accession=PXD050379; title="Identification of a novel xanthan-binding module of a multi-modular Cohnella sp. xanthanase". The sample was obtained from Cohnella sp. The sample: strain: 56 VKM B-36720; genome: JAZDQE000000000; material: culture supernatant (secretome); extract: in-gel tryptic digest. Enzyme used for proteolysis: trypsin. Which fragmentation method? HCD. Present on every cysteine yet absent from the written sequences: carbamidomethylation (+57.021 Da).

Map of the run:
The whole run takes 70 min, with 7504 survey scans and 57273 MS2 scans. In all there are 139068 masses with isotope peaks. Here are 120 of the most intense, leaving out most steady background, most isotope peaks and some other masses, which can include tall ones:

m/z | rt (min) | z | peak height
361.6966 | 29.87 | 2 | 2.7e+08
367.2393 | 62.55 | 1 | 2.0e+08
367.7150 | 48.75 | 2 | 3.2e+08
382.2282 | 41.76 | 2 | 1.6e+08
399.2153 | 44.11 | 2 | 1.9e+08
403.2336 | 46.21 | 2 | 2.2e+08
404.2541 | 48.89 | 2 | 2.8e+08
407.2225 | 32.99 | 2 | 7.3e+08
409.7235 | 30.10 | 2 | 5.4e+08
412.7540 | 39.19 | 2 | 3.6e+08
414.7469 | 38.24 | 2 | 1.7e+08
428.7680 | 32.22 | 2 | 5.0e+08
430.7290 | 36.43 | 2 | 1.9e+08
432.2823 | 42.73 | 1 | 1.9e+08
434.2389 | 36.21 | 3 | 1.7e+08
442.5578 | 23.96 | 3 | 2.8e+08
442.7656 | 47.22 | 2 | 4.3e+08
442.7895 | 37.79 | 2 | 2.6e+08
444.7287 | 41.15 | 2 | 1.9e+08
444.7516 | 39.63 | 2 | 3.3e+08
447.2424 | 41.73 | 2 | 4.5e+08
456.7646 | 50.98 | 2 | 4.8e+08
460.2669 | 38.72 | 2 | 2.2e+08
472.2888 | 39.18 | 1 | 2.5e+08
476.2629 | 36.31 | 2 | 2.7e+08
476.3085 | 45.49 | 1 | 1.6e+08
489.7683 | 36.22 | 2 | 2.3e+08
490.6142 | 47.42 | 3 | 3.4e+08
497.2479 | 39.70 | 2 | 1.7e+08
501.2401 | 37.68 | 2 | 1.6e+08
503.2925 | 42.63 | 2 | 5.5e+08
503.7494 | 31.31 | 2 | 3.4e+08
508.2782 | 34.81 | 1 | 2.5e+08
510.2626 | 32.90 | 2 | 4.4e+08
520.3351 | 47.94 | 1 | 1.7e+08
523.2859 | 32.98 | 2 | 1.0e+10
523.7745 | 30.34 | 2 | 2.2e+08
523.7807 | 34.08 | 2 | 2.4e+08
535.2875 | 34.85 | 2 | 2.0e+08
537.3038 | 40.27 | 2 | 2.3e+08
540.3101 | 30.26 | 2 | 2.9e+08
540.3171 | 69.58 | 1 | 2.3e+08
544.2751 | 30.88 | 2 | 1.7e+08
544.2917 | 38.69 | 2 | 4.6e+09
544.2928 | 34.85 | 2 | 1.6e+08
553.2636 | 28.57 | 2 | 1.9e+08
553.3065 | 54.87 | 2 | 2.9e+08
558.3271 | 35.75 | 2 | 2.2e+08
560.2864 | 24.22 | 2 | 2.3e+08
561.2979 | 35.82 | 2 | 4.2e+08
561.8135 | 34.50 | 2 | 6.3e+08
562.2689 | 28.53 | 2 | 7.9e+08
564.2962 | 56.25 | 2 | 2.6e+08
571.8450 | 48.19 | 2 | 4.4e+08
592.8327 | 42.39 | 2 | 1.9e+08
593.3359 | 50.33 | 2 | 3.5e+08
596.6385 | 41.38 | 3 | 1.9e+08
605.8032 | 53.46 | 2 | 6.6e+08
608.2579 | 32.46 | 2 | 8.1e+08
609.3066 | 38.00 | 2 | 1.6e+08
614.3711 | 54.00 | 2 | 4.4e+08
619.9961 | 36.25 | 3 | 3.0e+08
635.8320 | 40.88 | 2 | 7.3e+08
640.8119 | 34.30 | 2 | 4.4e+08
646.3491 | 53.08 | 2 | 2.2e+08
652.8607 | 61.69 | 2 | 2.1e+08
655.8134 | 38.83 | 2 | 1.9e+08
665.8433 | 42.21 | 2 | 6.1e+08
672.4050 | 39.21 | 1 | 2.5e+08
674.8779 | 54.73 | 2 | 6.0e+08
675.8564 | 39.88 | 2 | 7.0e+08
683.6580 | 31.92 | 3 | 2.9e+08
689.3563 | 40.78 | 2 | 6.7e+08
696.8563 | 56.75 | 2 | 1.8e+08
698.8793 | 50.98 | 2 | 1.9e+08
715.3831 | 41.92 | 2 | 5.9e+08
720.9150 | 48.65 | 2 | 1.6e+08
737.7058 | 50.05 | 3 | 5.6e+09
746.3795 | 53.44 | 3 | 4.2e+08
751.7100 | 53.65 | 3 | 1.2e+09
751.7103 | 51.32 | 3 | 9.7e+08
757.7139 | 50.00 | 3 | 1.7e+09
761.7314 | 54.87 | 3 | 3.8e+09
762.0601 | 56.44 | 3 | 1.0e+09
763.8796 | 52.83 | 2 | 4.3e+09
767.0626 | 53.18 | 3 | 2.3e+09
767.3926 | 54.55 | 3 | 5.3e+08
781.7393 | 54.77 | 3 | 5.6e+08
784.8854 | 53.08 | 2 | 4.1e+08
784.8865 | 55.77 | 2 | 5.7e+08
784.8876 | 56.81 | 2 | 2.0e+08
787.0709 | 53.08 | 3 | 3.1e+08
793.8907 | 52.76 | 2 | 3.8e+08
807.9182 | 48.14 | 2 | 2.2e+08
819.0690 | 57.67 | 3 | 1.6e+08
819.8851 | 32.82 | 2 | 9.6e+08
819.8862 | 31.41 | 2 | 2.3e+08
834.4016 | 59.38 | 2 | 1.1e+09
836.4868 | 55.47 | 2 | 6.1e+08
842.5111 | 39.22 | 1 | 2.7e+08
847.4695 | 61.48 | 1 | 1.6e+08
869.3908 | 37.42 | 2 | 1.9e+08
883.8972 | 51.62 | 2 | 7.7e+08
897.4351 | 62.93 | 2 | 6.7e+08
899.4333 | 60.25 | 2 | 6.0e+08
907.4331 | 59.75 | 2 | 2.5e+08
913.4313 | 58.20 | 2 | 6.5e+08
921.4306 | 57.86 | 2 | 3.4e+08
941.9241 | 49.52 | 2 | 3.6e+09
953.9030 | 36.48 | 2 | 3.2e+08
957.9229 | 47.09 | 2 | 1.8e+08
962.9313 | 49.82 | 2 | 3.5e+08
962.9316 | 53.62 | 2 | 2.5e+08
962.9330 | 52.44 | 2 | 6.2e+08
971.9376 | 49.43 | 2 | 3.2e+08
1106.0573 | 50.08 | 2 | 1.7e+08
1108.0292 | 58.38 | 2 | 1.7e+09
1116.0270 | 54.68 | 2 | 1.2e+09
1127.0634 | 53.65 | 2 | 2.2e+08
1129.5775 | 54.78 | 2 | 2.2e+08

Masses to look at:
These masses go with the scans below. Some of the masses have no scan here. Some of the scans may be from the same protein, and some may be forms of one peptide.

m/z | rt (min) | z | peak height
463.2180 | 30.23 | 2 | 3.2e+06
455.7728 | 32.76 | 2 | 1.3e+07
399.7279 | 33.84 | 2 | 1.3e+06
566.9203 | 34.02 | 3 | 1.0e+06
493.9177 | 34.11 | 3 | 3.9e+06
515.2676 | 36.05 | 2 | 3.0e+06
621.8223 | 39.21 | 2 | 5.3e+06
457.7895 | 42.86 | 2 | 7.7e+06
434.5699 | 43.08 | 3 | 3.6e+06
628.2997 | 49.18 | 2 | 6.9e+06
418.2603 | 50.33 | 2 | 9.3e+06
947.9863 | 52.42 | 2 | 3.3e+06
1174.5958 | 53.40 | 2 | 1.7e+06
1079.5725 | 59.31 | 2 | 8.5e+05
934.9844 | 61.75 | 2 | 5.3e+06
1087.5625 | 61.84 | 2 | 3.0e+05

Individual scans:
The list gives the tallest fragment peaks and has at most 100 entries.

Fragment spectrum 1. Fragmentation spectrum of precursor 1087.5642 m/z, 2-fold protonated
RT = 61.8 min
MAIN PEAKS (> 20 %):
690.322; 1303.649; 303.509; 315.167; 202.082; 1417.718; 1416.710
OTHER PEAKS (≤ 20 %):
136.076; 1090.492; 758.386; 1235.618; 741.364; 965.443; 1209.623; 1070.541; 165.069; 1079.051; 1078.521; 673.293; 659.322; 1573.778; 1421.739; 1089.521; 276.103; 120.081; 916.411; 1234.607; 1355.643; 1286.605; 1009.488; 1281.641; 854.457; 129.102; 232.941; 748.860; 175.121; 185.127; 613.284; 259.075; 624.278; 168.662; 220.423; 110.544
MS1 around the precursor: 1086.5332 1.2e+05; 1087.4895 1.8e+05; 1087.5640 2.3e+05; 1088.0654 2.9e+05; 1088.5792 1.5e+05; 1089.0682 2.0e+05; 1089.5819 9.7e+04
Fragment matches:
690.322 → y(6)
965.443 → y(8) +FQ
1303.649 → y(11) +PLQ
1416.710 → y(12) +L
202.082 → b(2) +SN
315.167 → b(3) +L
659.322 → b(7)
758.386 → b(8) +V
129.102 → y(1)-H2O
673.293 → y(6)-NH3
1286.605 → y(11)-NH3
741.364 → b(8)-NH3
854.457 → b(9)-NH3
1079.051 → precursor-NH3++
120.081 → imm F
1417.718 → y(12) iso1
Putative peptide: SNLVGMGVLPLQFQPGNGW(+31.99)K 0.35
Source protein: Aconitate hydratase (acnA, A0ABT6TQS6, Cohnella hashimotonis), if the peptide is right

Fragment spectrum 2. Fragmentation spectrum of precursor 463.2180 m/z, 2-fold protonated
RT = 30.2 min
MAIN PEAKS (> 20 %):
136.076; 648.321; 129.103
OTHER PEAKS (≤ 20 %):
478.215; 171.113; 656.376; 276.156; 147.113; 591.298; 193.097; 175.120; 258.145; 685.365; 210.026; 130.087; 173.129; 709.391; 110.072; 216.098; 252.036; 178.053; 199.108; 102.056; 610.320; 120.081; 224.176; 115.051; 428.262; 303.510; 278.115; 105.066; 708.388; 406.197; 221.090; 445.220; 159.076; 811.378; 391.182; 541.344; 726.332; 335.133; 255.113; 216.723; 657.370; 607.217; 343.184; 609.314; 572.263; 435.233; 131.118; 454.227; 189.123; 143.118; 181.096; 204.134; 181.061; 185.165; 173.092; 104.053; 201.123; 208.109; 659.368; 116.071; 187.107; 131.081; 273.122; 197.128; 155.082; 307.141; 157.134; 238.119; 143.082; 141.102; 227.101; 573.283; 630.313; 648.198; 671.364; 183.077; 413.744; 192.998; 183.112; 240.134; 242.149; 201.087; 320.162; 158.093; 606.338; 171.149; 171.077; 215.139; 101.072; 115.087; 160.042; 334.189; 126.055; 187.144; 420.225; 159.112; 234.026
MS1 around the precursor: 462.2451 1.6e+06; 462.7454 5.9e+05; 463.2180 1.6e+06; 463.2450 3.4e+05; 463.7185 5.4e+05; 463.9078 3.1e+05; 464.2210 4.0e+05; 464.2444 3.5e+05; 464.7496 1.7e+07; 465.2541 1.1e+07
Fragment matches:
147.113 → y(1) +K
276.156 → y(2) +E
391.182 → y(3) +D
478.215 → y(4) +S
591.298 → y(5) +L
648.321 → y(6) +G
811.378 → y(7) +Y
406.197 → y(7)++
115.051 → b(2) +GG
278.115 → b(3) +Y
335.133 → b(4) +G
129.103 → y(1)-H2O
130.087 → y(1)-NH3
258.145 → y(2)-H2O
573.283 → y(5)-H2O
630.313 → y(6)-H2O
307.141 → a(4)
143.118 → internal-GL-CO
171.113 → internal-GL
173.129 → internal-LS-CO
183.112 → internal-LS-H2O
201.123 → internal-LS
102.056 → imm E
136.076 → imm Y
Putative peptide: GGYGLSDEK 0.99
Source protein: Aconitate hydratase (acnA, A0ABT6TQS6, Cohnella hashimotonis)

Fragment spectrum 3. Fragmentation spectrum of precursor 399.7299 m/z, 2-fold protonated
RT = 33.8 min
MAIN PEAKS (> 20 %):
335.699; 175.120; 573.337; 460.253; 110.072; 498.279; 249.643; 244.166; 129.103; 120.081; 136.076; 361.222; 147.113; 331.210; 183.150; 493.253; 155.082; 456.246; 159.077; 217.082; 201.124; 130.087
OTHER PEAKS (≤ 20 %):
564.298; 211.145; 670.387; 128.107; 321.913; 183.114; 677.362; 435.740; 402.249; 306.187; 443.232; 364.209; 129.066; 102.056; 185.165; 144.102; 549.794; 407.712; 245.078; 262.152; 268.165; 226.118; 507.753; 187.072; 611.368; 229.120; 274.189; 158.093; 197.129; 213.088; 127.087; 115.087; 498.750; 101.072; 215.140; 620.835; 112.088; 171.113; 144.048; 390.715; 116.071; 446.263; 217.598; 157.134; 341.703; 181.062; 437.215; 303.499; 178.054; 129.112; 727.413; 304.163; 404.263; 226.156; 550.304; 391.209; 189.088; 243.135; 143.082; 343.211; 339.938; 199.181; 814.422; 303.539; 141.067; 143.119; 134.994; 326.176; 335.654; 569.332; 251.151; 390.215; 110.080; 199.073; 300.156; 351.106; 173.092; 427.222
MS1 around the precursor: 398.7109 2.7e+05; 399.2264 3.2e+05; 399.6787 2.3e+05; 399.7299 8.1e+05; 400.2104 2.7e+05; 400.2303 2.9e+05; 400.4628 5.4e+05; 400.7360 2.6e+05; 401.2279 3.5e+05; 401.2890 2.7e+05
Fragment matches:
175.120 → y(1) +R
274.189 → y(2) +V
460.253 → y(4) +DA
573.337 → y(5) +I
670.387 → y(6) +P
335.699 → y(6)++
226.118 → b(2) +QP
158.093 → y(1)-NH3
443.232 → y(4)-NH3
101.072 → a(1)
300.156 → internal-IDA
112.088 → imm R-NH3
129.112 → imm R
Putative peptide: QPIDAVR 0.75
Source protein: VanW family protein (KB449_36010, A0ABT6TU56, Cohnella hashimotonis), if the peptide is right

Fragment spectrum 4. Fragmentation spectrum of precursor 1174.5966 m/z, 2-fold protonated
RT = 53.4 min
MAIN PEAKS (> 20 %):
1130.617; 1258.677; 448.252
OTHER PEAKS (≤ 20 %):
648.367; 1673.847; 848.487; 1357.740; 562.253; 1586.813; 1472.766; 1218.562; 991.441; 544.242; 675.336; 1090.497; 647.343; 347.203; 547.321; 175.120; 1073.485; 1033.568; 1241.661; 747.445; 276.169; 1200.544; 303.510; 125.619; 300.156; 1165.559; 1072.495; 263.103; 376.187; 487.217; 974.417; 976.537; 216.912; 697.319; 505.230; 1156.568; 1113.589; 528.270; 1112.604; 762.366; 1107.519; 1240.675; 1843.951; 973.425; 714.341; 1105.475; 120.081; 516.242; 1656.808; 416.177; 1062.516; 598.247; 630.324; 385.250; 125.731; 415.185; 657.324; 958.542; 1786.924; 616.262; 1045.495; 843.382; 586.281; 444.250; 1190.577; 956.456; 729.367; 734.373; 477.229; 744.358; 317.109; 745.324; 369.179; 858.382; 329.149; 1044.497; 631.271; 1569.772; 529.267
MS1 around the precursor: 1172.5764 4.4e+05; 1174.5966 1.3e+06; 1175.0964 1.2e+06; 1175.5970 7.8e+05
Fragment matches:
175.120 → y(1) +R
276.169 → y(2) +T
347.203 → y(3) +A
448.252 → y(4) +T
547.321 → y(5) +V
648.367 → y(6) +T
747.445 → y(7) +V
848.487 → y(8) +T
976.537 → y(9) +Q
1033.568 → y(10) +G
1130.617 → y(11) +P
1258.677 → y(12) +Q
1357.740 → y(13) +V
1472.766 → y(14) +D
1586.813 → y(15) +N
1673.847 → y(16) +S
1786.924 → y(17) +L
1843.951 → y(18) +G
263.103 → b(2) +FD
376.187 → b(3) +I
505.230 → b(4) +E
562.253 → b(5) +G
675.336 → b(6) +L
762.366 → b(7) +S
991.441 → b(9) +ND
1090.497 → b(10) +V
1218.562 → b(11) +Q
958.542 → y(9)-H2O
1112.604 → y(11)-H2O
1113.589 → y(11)-NH3
1240.675 → y(12)-H2O
1241.661 → y(12)-NH3
1569.772 → y(15)-NH3
1656.808 → y(16)-NH3
487.217 → b(4)-H2O
544.242 → b(5)-H2O
657.324 → b(6)-H2O
744.358 → b(7)-H2O
973.425 → b(9)-H2O
974.417 → b(9)-NH3
1072.495 → b(10)-H2O
1073.485 → b(10)-NH3
1200.544 → b(11)-H2O
647.343 → a(6)
734.373 → a(7)
1062.516 → a(10)
1190.577 → a(11)
300.156 → internal-IEG
317.109 → internal-SND
329.149 → internal-NDV
415.185 → internal-DIEG
416.177 → internal-SNDV
120.081 → imm F
Putative peptide: FDIEGLSNDVQPGQTVTVTATR 0.99
Source protein: Aconitate hydratase (acnA, A0ABT6TQS6, Cohnella hashimotonis)

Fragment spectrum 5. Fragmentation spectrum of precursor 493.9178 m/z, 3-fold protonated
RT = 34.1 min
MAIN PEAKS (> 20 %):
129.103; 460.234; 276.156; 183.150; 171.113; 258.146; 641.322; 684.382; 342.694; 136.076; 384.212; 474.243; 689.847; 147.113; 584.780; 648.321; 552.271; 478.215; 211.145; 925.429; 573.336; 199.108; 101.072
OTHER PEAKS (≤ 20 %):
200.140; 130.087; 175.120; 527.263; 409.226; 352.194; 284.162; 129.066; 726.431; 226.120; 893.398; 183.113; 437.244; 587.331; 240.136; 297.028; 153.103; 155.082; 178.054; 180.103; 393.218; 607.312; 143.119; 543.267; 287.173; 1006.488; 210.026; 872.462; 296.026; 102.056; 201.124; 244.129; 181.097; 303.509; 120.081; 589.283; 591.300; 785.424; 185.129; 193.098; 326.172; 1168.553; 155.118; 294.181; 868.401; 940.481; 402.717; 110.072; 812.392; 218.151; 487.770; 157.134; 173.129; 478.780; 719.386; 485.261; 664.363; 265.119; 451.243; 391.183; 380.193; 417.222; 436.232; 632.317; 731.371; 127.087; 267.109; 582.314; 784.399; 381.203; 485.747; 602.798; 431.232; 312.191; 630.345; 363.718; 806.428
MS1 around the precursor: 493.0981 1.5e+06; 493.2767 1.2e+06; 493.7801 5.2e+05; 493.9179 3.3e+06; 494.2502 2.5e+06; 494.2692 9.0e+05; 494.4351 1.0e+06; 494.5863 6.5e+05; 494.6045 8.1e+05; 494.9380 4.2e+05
Compared with scan 2, this peptide measures about 554.31 Da heavier. Shared peaks include that scan's y(1), y(2), y(3), y(4), y(5) and y(6).
Fragment matches:
147.113 → y(1) +K
276.156 → y(2) +E
391.183 → y(3) +D
478.215 → y(4) +S
591.300 → y(5) +L
648.321 → y(6) +G
868.401 → y(8) +GY
925.429 → y(9) +G
527.263 → y(10)++ +K
1168.553 → y(11) +D
584.780 → y(11)++
641.322 → y(12)++ +I
689.847 → y(13)++ +P
460.234 → y(13)+++
199.108 → b(2) +TP
312.191 → b(3) +I
602.798 → b(12)++
129.103 → y(1)-H2O
130.087 → y(1)-NH3
258.146 → y(2)-H2O
632.317 → y(12)-H2O++
181.097 → b(2)-H2O
294.181 → b(3)-H2O
171.113 → a(2)
326.172 → internal-PID
102.056 → imm E
136.076 → imm Y
Putative peptide: TPIDKGGYGLSDEK 0.99
Source protein: Aconitate hydratase (acnA, A0ABT6TQS6, Cohnella hashimotonis)

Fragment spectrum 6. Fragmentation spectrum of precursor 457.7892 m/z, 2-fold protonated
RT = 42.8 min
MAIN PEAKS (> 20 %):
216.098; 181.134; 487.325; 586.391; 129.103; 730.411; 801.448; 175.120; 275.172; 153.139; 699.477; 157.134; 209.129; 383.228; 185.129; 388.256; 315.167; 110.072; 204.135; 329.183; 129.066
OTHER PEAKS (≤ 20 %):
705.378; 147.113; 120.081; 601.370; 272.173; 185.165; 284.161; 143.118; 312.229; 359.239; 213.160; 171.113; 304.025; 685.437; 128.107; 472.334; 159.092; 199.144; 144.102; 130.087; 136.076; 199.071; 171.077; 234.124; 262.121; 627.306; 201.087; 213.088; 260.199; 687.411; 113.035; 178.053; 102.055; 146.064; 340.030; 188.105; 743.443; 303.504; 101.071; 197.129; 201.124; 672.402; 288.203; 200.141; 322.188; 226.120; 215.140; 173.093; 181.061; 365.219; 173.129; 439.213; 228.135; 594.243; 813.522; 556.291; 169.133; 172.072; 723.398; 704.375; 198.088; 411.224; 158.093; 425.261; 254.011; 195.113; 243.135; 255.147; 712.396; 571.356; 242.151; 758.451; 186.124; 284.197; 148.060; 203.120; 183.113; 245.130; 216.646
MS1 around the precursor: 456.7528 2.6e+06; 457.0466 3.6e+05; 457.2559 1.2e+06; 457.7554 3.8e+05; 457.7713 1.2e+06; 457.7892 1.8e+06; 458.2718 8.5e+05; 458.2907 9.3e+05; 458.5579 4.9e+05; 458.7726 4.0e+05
Fragment matches:
147.113 → y(1) +K
204.135 → y(2) +G
275.172 → y(3) +A
388.256 → y(4) +I
487.325 → y(5) +V
586.391 → y(6) +V
699.477 → y(7) +L
813.522 → y(8) +N
216.098 → b(2) +TN
329.183 → b(3) +L
129.103 → y(1)-H2O
130.087 → y(1)-NH3
186.124 → y(2)-H2O
198.088 → b(2)-H2O
199.071 → b(2)-NH3
411.224 → b(4)-NH3
188.105 → a(2)
242.151 → internal-IAG
284.197 → internal-VIA
312.229 → internal-LVV
Putative peptide: TNLVVIAGK 0.99
Source protein: Aconitate hydratase (acnA, A0ABT6TQS6, Cohnella hashimotonis)

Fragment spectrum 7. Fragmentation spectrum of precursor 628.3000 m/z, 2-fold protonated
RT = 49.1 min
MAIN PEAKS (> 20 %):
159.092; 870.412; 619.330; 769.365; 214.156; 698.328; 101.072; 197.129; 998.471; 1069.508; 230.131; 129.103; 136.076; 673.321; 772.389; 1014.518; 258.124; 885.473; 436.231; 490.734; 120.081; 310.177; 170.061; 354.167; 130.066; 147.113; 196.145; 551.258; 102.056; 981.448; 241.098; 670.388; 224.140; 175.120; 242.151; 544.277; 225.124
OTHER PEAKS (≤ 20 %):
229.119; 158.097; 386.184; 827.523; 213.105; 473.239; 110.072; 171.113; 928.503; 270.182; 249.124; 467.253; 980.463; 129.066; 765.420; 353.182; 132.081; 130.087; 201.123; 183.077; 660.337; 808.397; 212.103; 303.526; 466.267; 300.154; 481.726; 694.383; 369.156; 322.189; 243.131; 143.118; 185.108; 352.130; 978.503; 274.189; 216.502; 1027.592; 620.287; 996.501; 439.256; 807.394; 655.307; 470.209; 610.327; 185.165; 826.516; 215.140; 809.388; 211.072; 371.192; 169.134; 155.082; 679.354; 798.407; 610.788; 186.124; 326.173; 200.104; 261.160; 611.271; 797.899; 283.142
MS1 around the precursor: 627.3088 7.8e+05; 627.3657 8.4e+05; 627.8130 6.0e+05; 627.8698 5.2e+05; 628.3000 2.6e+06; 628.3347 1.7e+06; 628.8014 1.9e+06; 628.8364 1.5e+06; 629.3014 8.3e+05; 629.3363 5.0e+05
Fragment matches:
175.120 → y(1) +R
322.189 → y(2) +F
436.231 → y(3) +N
551.258 → y(4) +D
698.328 → y(5) +F
769.365 → y(6) +A
870.412 → y(7) +T
998.471 → y(8) +Q
1069.508 → y(9) +A
258.124 → b(2) +WA
386.184 → b(3) +Q
980.463 → y(8)-H2O
981.448 → y(8)-NH3
490.734 → y(8)-H2O++
369.156 → b(3)-NH3
470.209 → b(4)-NH3
230.131 → a(2)
101.072 → imm Q
120.081 → imm F
159.092 → imm W
Putative peptide: WAQTAFDNFR 0.99
Source protein: Aconitate hydratase (acnA, A0ABT6TQS6, Cohnella hashimotonis)

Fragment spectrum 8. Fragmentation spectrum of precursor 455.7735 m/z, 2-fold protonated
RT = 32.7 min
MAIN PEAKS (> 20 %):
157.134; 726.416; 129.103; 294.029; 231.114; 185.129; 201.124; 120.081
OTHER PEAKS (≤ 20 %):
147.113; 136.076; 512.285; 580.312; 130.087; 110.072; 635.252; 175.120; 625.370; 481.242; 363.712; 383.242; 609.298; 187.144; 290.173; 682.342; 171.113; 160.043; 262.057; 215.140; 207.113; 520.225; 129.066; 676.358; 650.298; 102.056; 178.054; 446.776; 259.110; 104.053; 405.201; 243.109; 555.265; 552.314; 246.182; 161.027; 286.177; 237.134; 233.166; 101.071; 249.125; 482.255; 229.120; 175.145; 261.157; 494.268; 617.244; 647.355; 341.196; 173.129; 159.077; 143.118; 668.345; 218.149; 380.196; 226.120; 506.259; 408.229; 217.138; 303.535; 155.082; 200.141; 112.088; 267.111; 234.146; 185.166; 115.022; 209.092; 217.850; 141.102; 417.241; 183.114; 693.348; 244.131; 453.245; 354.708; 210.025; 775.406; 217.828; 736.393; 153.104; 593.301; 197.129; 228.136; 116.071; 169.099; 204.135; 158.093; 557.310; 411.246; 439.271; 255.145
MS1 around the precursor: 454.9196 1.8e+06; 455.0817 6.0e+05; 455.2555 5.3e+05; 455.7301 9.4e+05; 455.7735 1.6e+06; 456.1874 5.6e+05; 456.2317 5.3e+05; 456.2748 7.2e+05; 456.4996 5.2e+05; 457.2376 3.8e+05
Fragment matches:
147.113 → y(1) +K
246.182 → y(2) +V
383.242 → y(3) +H
512.285 → y(4) +E
625.370 → y(5) +L
726.416 → y(6) +T
363.712 → y(6)++
185.129 → b(2) +AI
286.177 → b(3) +T
129.103 → y(1)-H2O
130.087 → y(1)-NH3
354.708 → y(6)-H2O++
411.246 → y(7)-H2O++
647.355 → b(6)-H2O
157.134 → a(2)
380.196 → internal-LEH
481.242 → internal-TLEH
102.056 → imm E
110.072 → imm H
Putative peptide: AITLEHVK 0.99
Source protein: Aconitate hydratase (acnA, A0ABT6TQS6, Cohnella hashimotonis)

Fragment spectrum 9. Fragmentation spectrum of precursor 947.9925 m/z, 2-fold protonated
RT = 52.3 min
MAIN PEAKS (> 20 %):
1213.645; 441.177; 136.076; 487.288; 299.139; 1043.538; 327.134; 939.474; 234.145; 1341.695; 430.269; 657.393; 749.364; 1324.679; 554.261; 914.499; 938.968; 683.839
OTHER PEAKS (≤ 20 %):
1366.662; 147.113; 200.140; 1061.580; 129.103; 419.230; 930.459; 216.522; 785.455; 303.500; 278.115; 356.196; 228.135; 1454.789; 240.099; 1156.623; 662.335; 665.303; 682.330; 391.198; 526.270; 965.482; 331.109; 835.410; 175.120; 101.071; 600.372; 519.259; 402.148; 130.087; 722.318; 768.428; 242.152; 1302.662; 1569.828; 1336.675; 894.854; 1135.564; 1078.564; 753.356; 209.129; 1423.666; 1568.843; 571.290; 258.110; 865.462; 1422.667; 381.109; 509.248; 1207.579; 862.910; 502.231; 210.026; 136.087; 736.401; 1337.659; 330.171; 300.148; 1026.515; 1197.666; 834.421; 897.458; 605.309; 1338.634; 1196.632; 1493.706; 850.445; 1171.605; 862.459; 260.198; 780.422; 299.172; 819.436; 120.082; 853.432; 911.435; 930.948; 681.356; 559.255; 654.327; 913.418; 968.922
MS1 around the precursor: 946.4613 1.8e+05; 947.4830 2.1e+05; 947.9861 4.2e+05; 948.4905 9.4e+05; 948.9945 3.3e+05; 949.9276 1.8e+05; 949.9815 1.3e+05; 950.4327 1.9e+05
Fragment matches:
147.113 → y(1) +K
234.145 → y(2) +S
430.269 → y(4) +PV
487.288 → y(5) +G
600.372 → y(6) +L
657.393 → y(7) +G
785.455 → y(8) +Q
914.499 → y(9) +E
1043.538 → y(10) +E
1156.623 → y(11) +L
1213.645 → y(12) +G
1341.695 → y(13) +Q
1454.789 → y(14) +L
1568.843 → y(15) +N
327.134 → b(2) +YY
441.177 → b(3) +N
554.261 → b(4) +L
129.103 → y(1)-H2O
130.087 → y(1)-NH3
768.428 → y(8)-NH3
1026.515 → y(10)-NH3
1324.679 → y(13)-NH3
722.318 → b(6)-NH3
834.421 → b(7)-H2O
299.139 → a(2)
526.270 → a(4)
939.474 → precursor-NH3++
200.140 → internal-NL-CO
228.135 → internal-NL
240.099 → internal-EQ-H2O
242.152 → internal-LQ
258.110 → internal-EQ
278.115 → internal-YN
299.172 → internal-LQG
356.196 → internal-NLQ
391.198 → internal-YNL
519.259 → internal-YNLQ
101.071 → imm Q
136.076 → imm Y
Putative peptide: YYNLQGLEEQGLGPVSK 0.90
Source protein: Aconitate hydratase (acnA, A0ABT6TQS6, Cohnella hashimotonis)

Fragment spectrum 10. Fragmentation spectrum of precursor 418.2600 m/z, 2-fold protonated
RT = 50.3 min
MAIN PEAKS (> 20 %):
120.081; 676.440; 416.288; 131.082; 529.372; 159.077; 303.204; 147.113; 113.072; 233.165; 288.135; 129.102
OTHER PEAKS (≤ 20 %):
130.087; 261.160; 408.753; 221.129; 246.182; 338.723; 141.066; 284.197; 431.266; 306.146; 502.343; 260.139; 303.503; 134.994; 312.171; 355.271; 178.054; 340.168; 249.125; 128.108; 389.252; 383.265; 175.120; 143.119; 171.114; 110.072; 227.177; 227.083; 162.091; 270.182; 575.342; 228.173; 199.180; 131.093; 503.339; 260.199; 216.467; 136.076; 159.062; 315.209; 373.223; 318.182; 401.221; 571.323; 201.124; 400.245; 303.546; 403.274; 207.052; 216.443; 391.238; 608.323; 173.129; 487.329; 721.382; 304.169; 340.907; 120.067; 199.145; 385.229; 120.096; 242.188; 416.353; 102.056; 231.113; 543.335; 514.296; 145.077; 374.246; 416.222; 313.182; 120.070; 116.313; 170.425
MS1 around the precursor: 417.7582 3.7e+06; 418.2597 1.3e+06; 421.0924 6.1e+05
Fragment matches:
147.113 → y(1) +K
246.182 → y(2) +V
303.204 → y(3) +G
416.288 → y(4) +L
529.372 → y(5) +L
676.440 → y(6) +F
338.723 → y(6)++
389.252 → y(7)++ +T
159.077 → b(2) +GT
306.146 → b(3) +F
129.102 → y(1)-H2O
130.087 → y(1)-NH3
228.173 → y(2)-H2O
141.066 → b(2)-H2O
288.135 → b(3)-H2O
401.221 → b(4)-H2O
571.323 → b(6)-H2O
131.082 → a(2)
408.753 → precursor-H2O++
143.119 → internal-LG-CO
171.114 → internal-LG
199.180 → internal-LL-CO
221.129 → internal-TF-CO
227.177 → internal-LL
231.113 → internal-TF-H2O
233.165 → internal-FL-CO
249.125 → internal-TF
261.160 → internal-FL
270.182 → internal-LGV
284.197 → internal-LLG
374.246 → internal-FLL
383.265 → internal-LLGV
431.266 → internal-FLLG
120.081 → imm F
Putative peptide: GTFLLGVK isolated at M+1 0.99
Source protein: Aconitate hydratase (acnA, A0ABT6TQS6, Cohnella hashimotonis)

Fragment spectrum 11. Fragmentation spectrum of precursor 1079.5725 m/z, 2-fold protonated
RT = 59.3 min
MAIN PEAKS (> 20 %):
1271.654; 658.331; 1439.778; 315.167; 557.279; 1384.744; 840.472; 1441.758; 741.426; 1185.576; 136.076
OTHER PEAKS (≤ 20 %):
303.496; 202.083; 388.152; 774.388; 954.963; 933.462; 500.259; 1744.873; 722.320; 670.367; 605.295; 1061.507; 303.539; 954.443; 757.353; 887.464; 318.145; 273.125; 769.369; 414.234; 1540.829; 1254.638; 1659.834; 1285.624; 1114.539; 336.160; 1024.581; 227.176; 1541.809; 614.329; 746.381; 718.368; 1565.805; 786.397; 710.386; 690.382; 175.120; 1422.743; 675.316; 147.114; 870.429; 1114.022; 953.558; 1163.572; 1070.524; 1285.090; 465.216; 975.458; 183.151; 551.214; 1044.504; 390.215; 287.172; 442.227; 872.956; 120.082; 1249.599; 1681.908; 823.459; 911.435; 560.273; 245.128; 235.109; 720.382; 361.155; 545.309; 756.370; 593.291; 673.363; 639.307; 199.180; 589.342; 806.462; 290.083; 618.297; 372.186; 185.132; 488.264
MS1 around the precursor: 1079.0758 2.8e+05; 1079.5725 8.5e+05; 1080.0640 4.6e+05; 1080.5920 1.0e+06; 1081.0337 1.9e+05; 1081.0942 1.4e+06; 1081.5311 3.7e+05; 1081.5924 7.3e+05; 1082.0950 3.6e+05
Fragment matches:
147.114 → y(1) +K
390.215 → y(3) +GW
658.331 → y(6) +PGN
786.397 → y(7) +Q
933.462 → y(8) +F
1061.507 → y(9) +Q
1271.654 → y(11) +PL
1384.744 → y(12) +L
1540.829 → y(14) +GV
1744.873 → y(16) +GM(+15.99)
872.956 → y(16)++
202.083 → b(2) +SN
315.167 → b(3) +L
414.234 → b(4) +V
618.297 → b(6) +GM(+15.99)
675.316 → b(7) +G
774.388 → b(8) +V
887.464 → b(9) +L
769.369 → y(7)-NH3
1044.504 → y(9)-NH3
1254.638 → y(11)-NH3
710.386 → b(8)-CH4SO
756.370 → b(8)-H2O
757.353 → b(8)-NH3
870.429 → b(9)-NH3
287.172 → a(3)
361.155 → internal-VGM(+15.99)G
614.329 → internal-PLQFQ
120.082 → imm F
Putative peptide: SNLVGM(+15.99)GVLPLQFQPGNGWK 0.90
Source protein: Aconitate hydratase (acnA, A0ABT6TQS6, Cohnella hashimotonis)

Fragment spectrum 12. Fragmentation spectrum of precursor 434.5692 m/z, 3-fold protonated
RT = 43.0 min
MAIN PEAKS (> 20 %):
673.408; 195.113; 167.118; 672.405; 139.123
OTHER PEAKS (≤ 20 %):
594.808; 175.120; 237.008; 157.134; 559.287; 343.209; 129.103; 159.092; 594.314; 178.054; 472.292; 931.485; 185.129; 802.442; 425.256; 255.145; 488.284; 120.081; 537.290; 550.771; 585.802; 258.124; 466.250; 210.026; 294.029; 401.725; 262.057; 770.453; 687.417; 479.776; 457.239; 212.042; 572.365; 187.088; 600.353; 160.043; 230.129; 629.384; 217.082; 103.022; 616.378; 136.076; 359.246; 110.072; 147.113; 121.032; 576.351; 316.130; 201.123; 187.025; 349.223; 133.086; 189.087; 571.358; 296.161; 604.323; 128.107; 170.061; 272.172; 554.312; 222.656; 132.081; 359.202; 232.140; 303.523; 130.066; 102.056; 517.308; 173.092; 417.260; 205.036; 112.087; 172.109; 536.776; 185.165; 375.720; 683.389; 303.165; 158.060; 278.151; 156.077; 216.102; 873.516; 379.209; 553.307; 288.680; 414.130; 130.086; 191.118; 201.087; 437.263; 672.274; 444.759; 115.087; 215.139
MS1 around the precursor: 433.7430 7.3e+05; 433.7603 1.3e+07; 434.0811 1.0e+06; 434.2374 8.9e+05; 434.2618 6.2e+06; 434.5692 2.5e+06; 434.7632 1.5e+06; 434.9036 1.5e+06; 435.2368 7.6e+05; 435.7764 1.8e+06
Fragment matches: none made
Putative peptide: unknown

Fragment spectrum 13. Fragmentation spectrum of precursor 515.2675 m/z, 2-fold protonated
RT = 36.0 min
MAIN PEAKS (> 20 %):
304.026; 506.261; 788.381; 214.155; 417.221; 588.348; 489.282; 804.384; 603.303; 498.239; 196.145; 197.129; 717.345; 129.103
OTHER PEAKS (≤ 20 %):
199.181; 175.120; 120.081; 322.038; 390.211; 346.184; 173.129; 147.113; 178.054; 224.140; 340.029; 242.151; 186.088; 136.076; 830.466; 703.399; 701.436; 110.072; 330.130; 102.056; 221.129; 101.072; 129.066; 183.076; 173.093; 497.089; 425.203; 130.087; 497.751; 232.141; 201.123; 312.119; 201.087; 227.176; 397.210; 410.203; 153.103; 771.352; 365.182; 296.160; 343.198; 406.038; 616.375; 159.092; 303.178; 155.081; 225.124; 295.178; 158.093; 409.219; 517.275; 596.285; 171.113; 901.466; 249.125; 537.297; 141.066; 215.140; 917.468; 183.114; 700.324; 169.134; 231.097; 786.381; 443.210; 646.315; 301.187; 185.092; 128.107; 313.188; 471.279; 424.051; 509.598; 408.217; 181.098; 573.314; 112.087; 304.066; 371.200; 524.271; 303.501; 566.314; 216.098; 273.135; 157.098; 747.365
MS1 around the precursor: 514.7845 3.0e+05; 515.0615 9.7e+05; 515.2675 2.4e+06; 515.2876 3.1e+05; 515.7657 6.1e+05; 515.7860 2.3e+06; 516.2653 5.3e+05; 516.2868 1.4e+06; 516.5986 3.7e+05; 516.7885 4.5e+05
Fragment matches:
175.120 → y(1) +R
232.141 → y(2) +G
346.184 → y(3) +N
417.221 → y(4) +A
603.303 → y(5) +W
717.345 → y(6) +N
788.381 → y(7) +A
901.466 → y(8) +I
242.151 → b(2) +QI
313.188 → b(3) +A
158.093 → y(1)-NH3
700.324 → y(6)-NH3
771.352 → y(7)-NH3
224.140 → b(2)-H2O
225.124 → b(2)-NH3
295.178 → b(3)-H2O
296.160 → b(3)-NH3
409.219 → b(4)-H2O
410.203 → b(4)-NH3
596.285 → b(5)-NH3
101.072 → a(1)
214.155 → a(2)
506.261 → precursor-H2O++
112.087 → imm R-NH3
159.092 → imm W
Putative peptide: QIANWANGR 0.99
Source protein: Aconitate hydratase (acnA, A0ABT6TQS6, Cohnella hashimotonis)

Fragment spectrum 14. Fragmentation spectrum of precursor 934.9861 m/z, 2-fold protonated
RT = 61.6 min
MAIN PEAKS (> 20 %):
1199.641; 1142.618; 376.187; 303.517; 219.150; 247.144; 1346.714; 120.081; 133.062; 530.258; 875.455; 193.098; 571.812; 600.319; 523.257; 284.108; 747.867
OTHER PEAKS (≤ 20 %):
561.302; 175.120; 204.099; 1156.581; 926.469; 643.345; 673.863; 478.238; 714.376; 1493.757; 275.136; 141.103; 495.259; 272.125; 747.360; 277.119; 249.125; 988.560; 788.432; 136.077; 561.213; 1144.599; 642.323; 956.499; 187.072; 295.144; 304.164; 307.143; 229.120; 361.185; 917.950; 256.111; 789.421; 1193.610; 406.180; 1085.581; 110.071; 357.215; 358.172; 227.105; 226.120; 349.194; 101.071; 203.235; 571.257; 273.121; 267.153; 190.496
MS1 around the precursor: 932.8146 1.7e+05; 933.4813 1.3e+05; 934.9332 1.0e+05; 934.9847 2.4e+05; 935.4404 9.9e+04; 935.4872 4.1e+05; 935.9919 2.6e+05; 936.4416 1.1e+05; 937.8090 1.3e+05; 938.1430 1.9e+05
Fragment matches:
175.120 → y(1) +R
361.185 → y(3) +AD
561.302 → y(5) +SL
788.432 → y(7) +NI
875.455 → y(8) +S
988.560 → y(9) +L
1142.618 → y(11) +PG
571.812 → y(11)++
1199.641 → y(12) +G
600.319 → y(12)++
1346.714 → y(13) +F
673.863 → y(13)++
1493.757 → y(14) +F
247.144 → b(2) +FV
376.187 → b(3) +E
523.257 → b(4) +F
273.121 → y(2)-NH3
358.172 → b(3)-H2O
219.150 → a(2)
495.259 → a(4)
926.469 → precursor-NH3++
187.072 → internal-AD
229.120 → internal-VE
249.125 → internal-EF-CO
277.119 → internal-EF
295.144 → internal-FF
120.081 → imm F
Putative peptide: FVEFFGPGLSNISLADR 0.99
Source protein: Aconitate hydratase (acnA, A0ABT6TQS6, Cohnella hashimotonis)

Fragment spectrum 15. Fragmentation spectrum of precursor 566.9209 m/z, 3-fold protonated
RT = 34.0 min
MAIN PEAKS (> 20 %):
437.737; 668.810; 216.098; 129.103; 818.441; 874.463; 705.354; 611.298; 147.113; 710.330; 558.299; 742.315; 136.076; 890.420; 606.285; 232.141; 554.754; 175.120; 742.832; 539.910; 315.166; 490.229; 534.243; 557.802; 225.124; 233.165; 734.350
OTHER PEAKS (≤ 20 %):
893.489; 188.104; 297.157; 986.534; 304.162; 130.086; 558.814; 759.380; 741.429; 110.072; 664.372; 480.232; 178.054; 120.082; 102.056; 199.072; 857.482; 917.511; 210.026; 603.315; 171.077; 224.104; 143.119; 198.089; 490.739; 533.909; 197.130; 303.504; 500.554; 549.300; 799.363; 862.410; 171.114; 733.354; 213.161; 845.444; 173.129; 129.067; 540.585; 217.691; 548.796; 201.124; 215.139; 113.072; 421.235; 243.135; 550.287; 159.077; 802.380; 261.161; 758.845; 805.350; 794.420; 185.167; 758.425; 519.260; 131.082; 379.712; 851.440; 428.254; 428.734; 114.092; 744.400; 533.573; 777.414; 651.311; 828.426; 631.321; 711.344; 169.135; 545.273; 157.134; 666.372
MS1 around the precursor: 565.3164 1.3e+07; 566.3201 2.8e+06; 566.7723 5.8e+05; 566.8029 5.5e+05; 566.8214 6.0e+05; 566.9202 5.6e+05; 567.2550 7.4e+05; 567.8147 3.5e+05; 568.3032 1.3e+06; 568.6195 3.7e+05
Fragment matches:
175.120 → y(1) +R
304.162 → y(2) +E
490.229 → y(7)++
554.754 → y(8)++ +E
611.298 → y(9)++ +L
668.810 → y(10)++ +D
742.315 → y(11)++ +M(+15.99)
799.363 → y(12)++ +N
216.098 → b(2) +TN
710.330 → y(11)-CH4SO++
198.089 → b(2)-H2O
199.072 → b(2)-NH3
188.104 → a(2)
102.056 → imm E
120.082 → imm F
Putative peptide: TNM(+15.99)DLEFERNEER 0.99
Source protein: Aconitate hydratase (acnA, A0ABT6TQS6, Cohnella hashimotonis)

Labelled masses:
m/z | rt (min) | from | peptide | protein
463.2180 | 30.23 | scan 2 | GGYGLSDEK | acnA
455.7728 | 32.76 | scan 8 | AITLEHVK | acnA
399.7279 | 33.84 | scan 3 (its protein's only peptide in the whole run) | QPIDAVR (uncertain) | VanW family protein (A0ABT6TU56), if the peptide is right (rests on one peptide)
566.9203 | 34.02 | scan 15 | TNM(+15.99)DLEFERNEER | acnA
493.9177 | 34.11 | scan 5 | TPIDKGGYGLSDEK | acnA
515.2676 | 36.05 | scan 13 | QIANWANGR | acnA
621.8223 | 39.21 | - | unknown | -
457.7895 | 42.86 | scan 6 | TNLVVIAGK | acnA
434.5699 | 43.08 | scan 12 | unknown | -
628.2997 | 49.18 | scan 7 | WAQTAFDNFR | acnA
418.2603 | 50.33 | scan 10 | GTFLLGVK isolated at M+1 | acnA
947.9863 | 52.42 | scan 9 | YYNLQGLEEQGLGPVSK | acnA
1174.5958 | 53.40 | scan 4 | FDIEGLSNDVQPGQTVTVTATR | acnA
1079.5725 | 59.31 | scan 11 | SNLVGM(+15.99)GVLPLQFQPGNGWK | acnA
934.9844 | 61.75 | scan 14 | FVEFFGPGLSNISLADR | acnA
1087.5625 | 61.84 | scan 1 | SNLVGMGVLPLQFQPGNGW(+31.99)K (only a guess) | acnA, if the peptide is right

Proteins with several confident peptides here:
- Scans 2, 4, 5, 6, 7, 8, 9, 10, 11, 13, 14 and 15: 12 peptides of Aconitate hydratase (acnA, A0ABT6TQS6, Cohnella hashimotonis). These scans cover residues 23-39, 59-75, 145-157, 163-172, 285-301, 401-414, 772-780, 794-801, 814-833 and 843-864 of its 904 residues. Scan 1 may belong here too.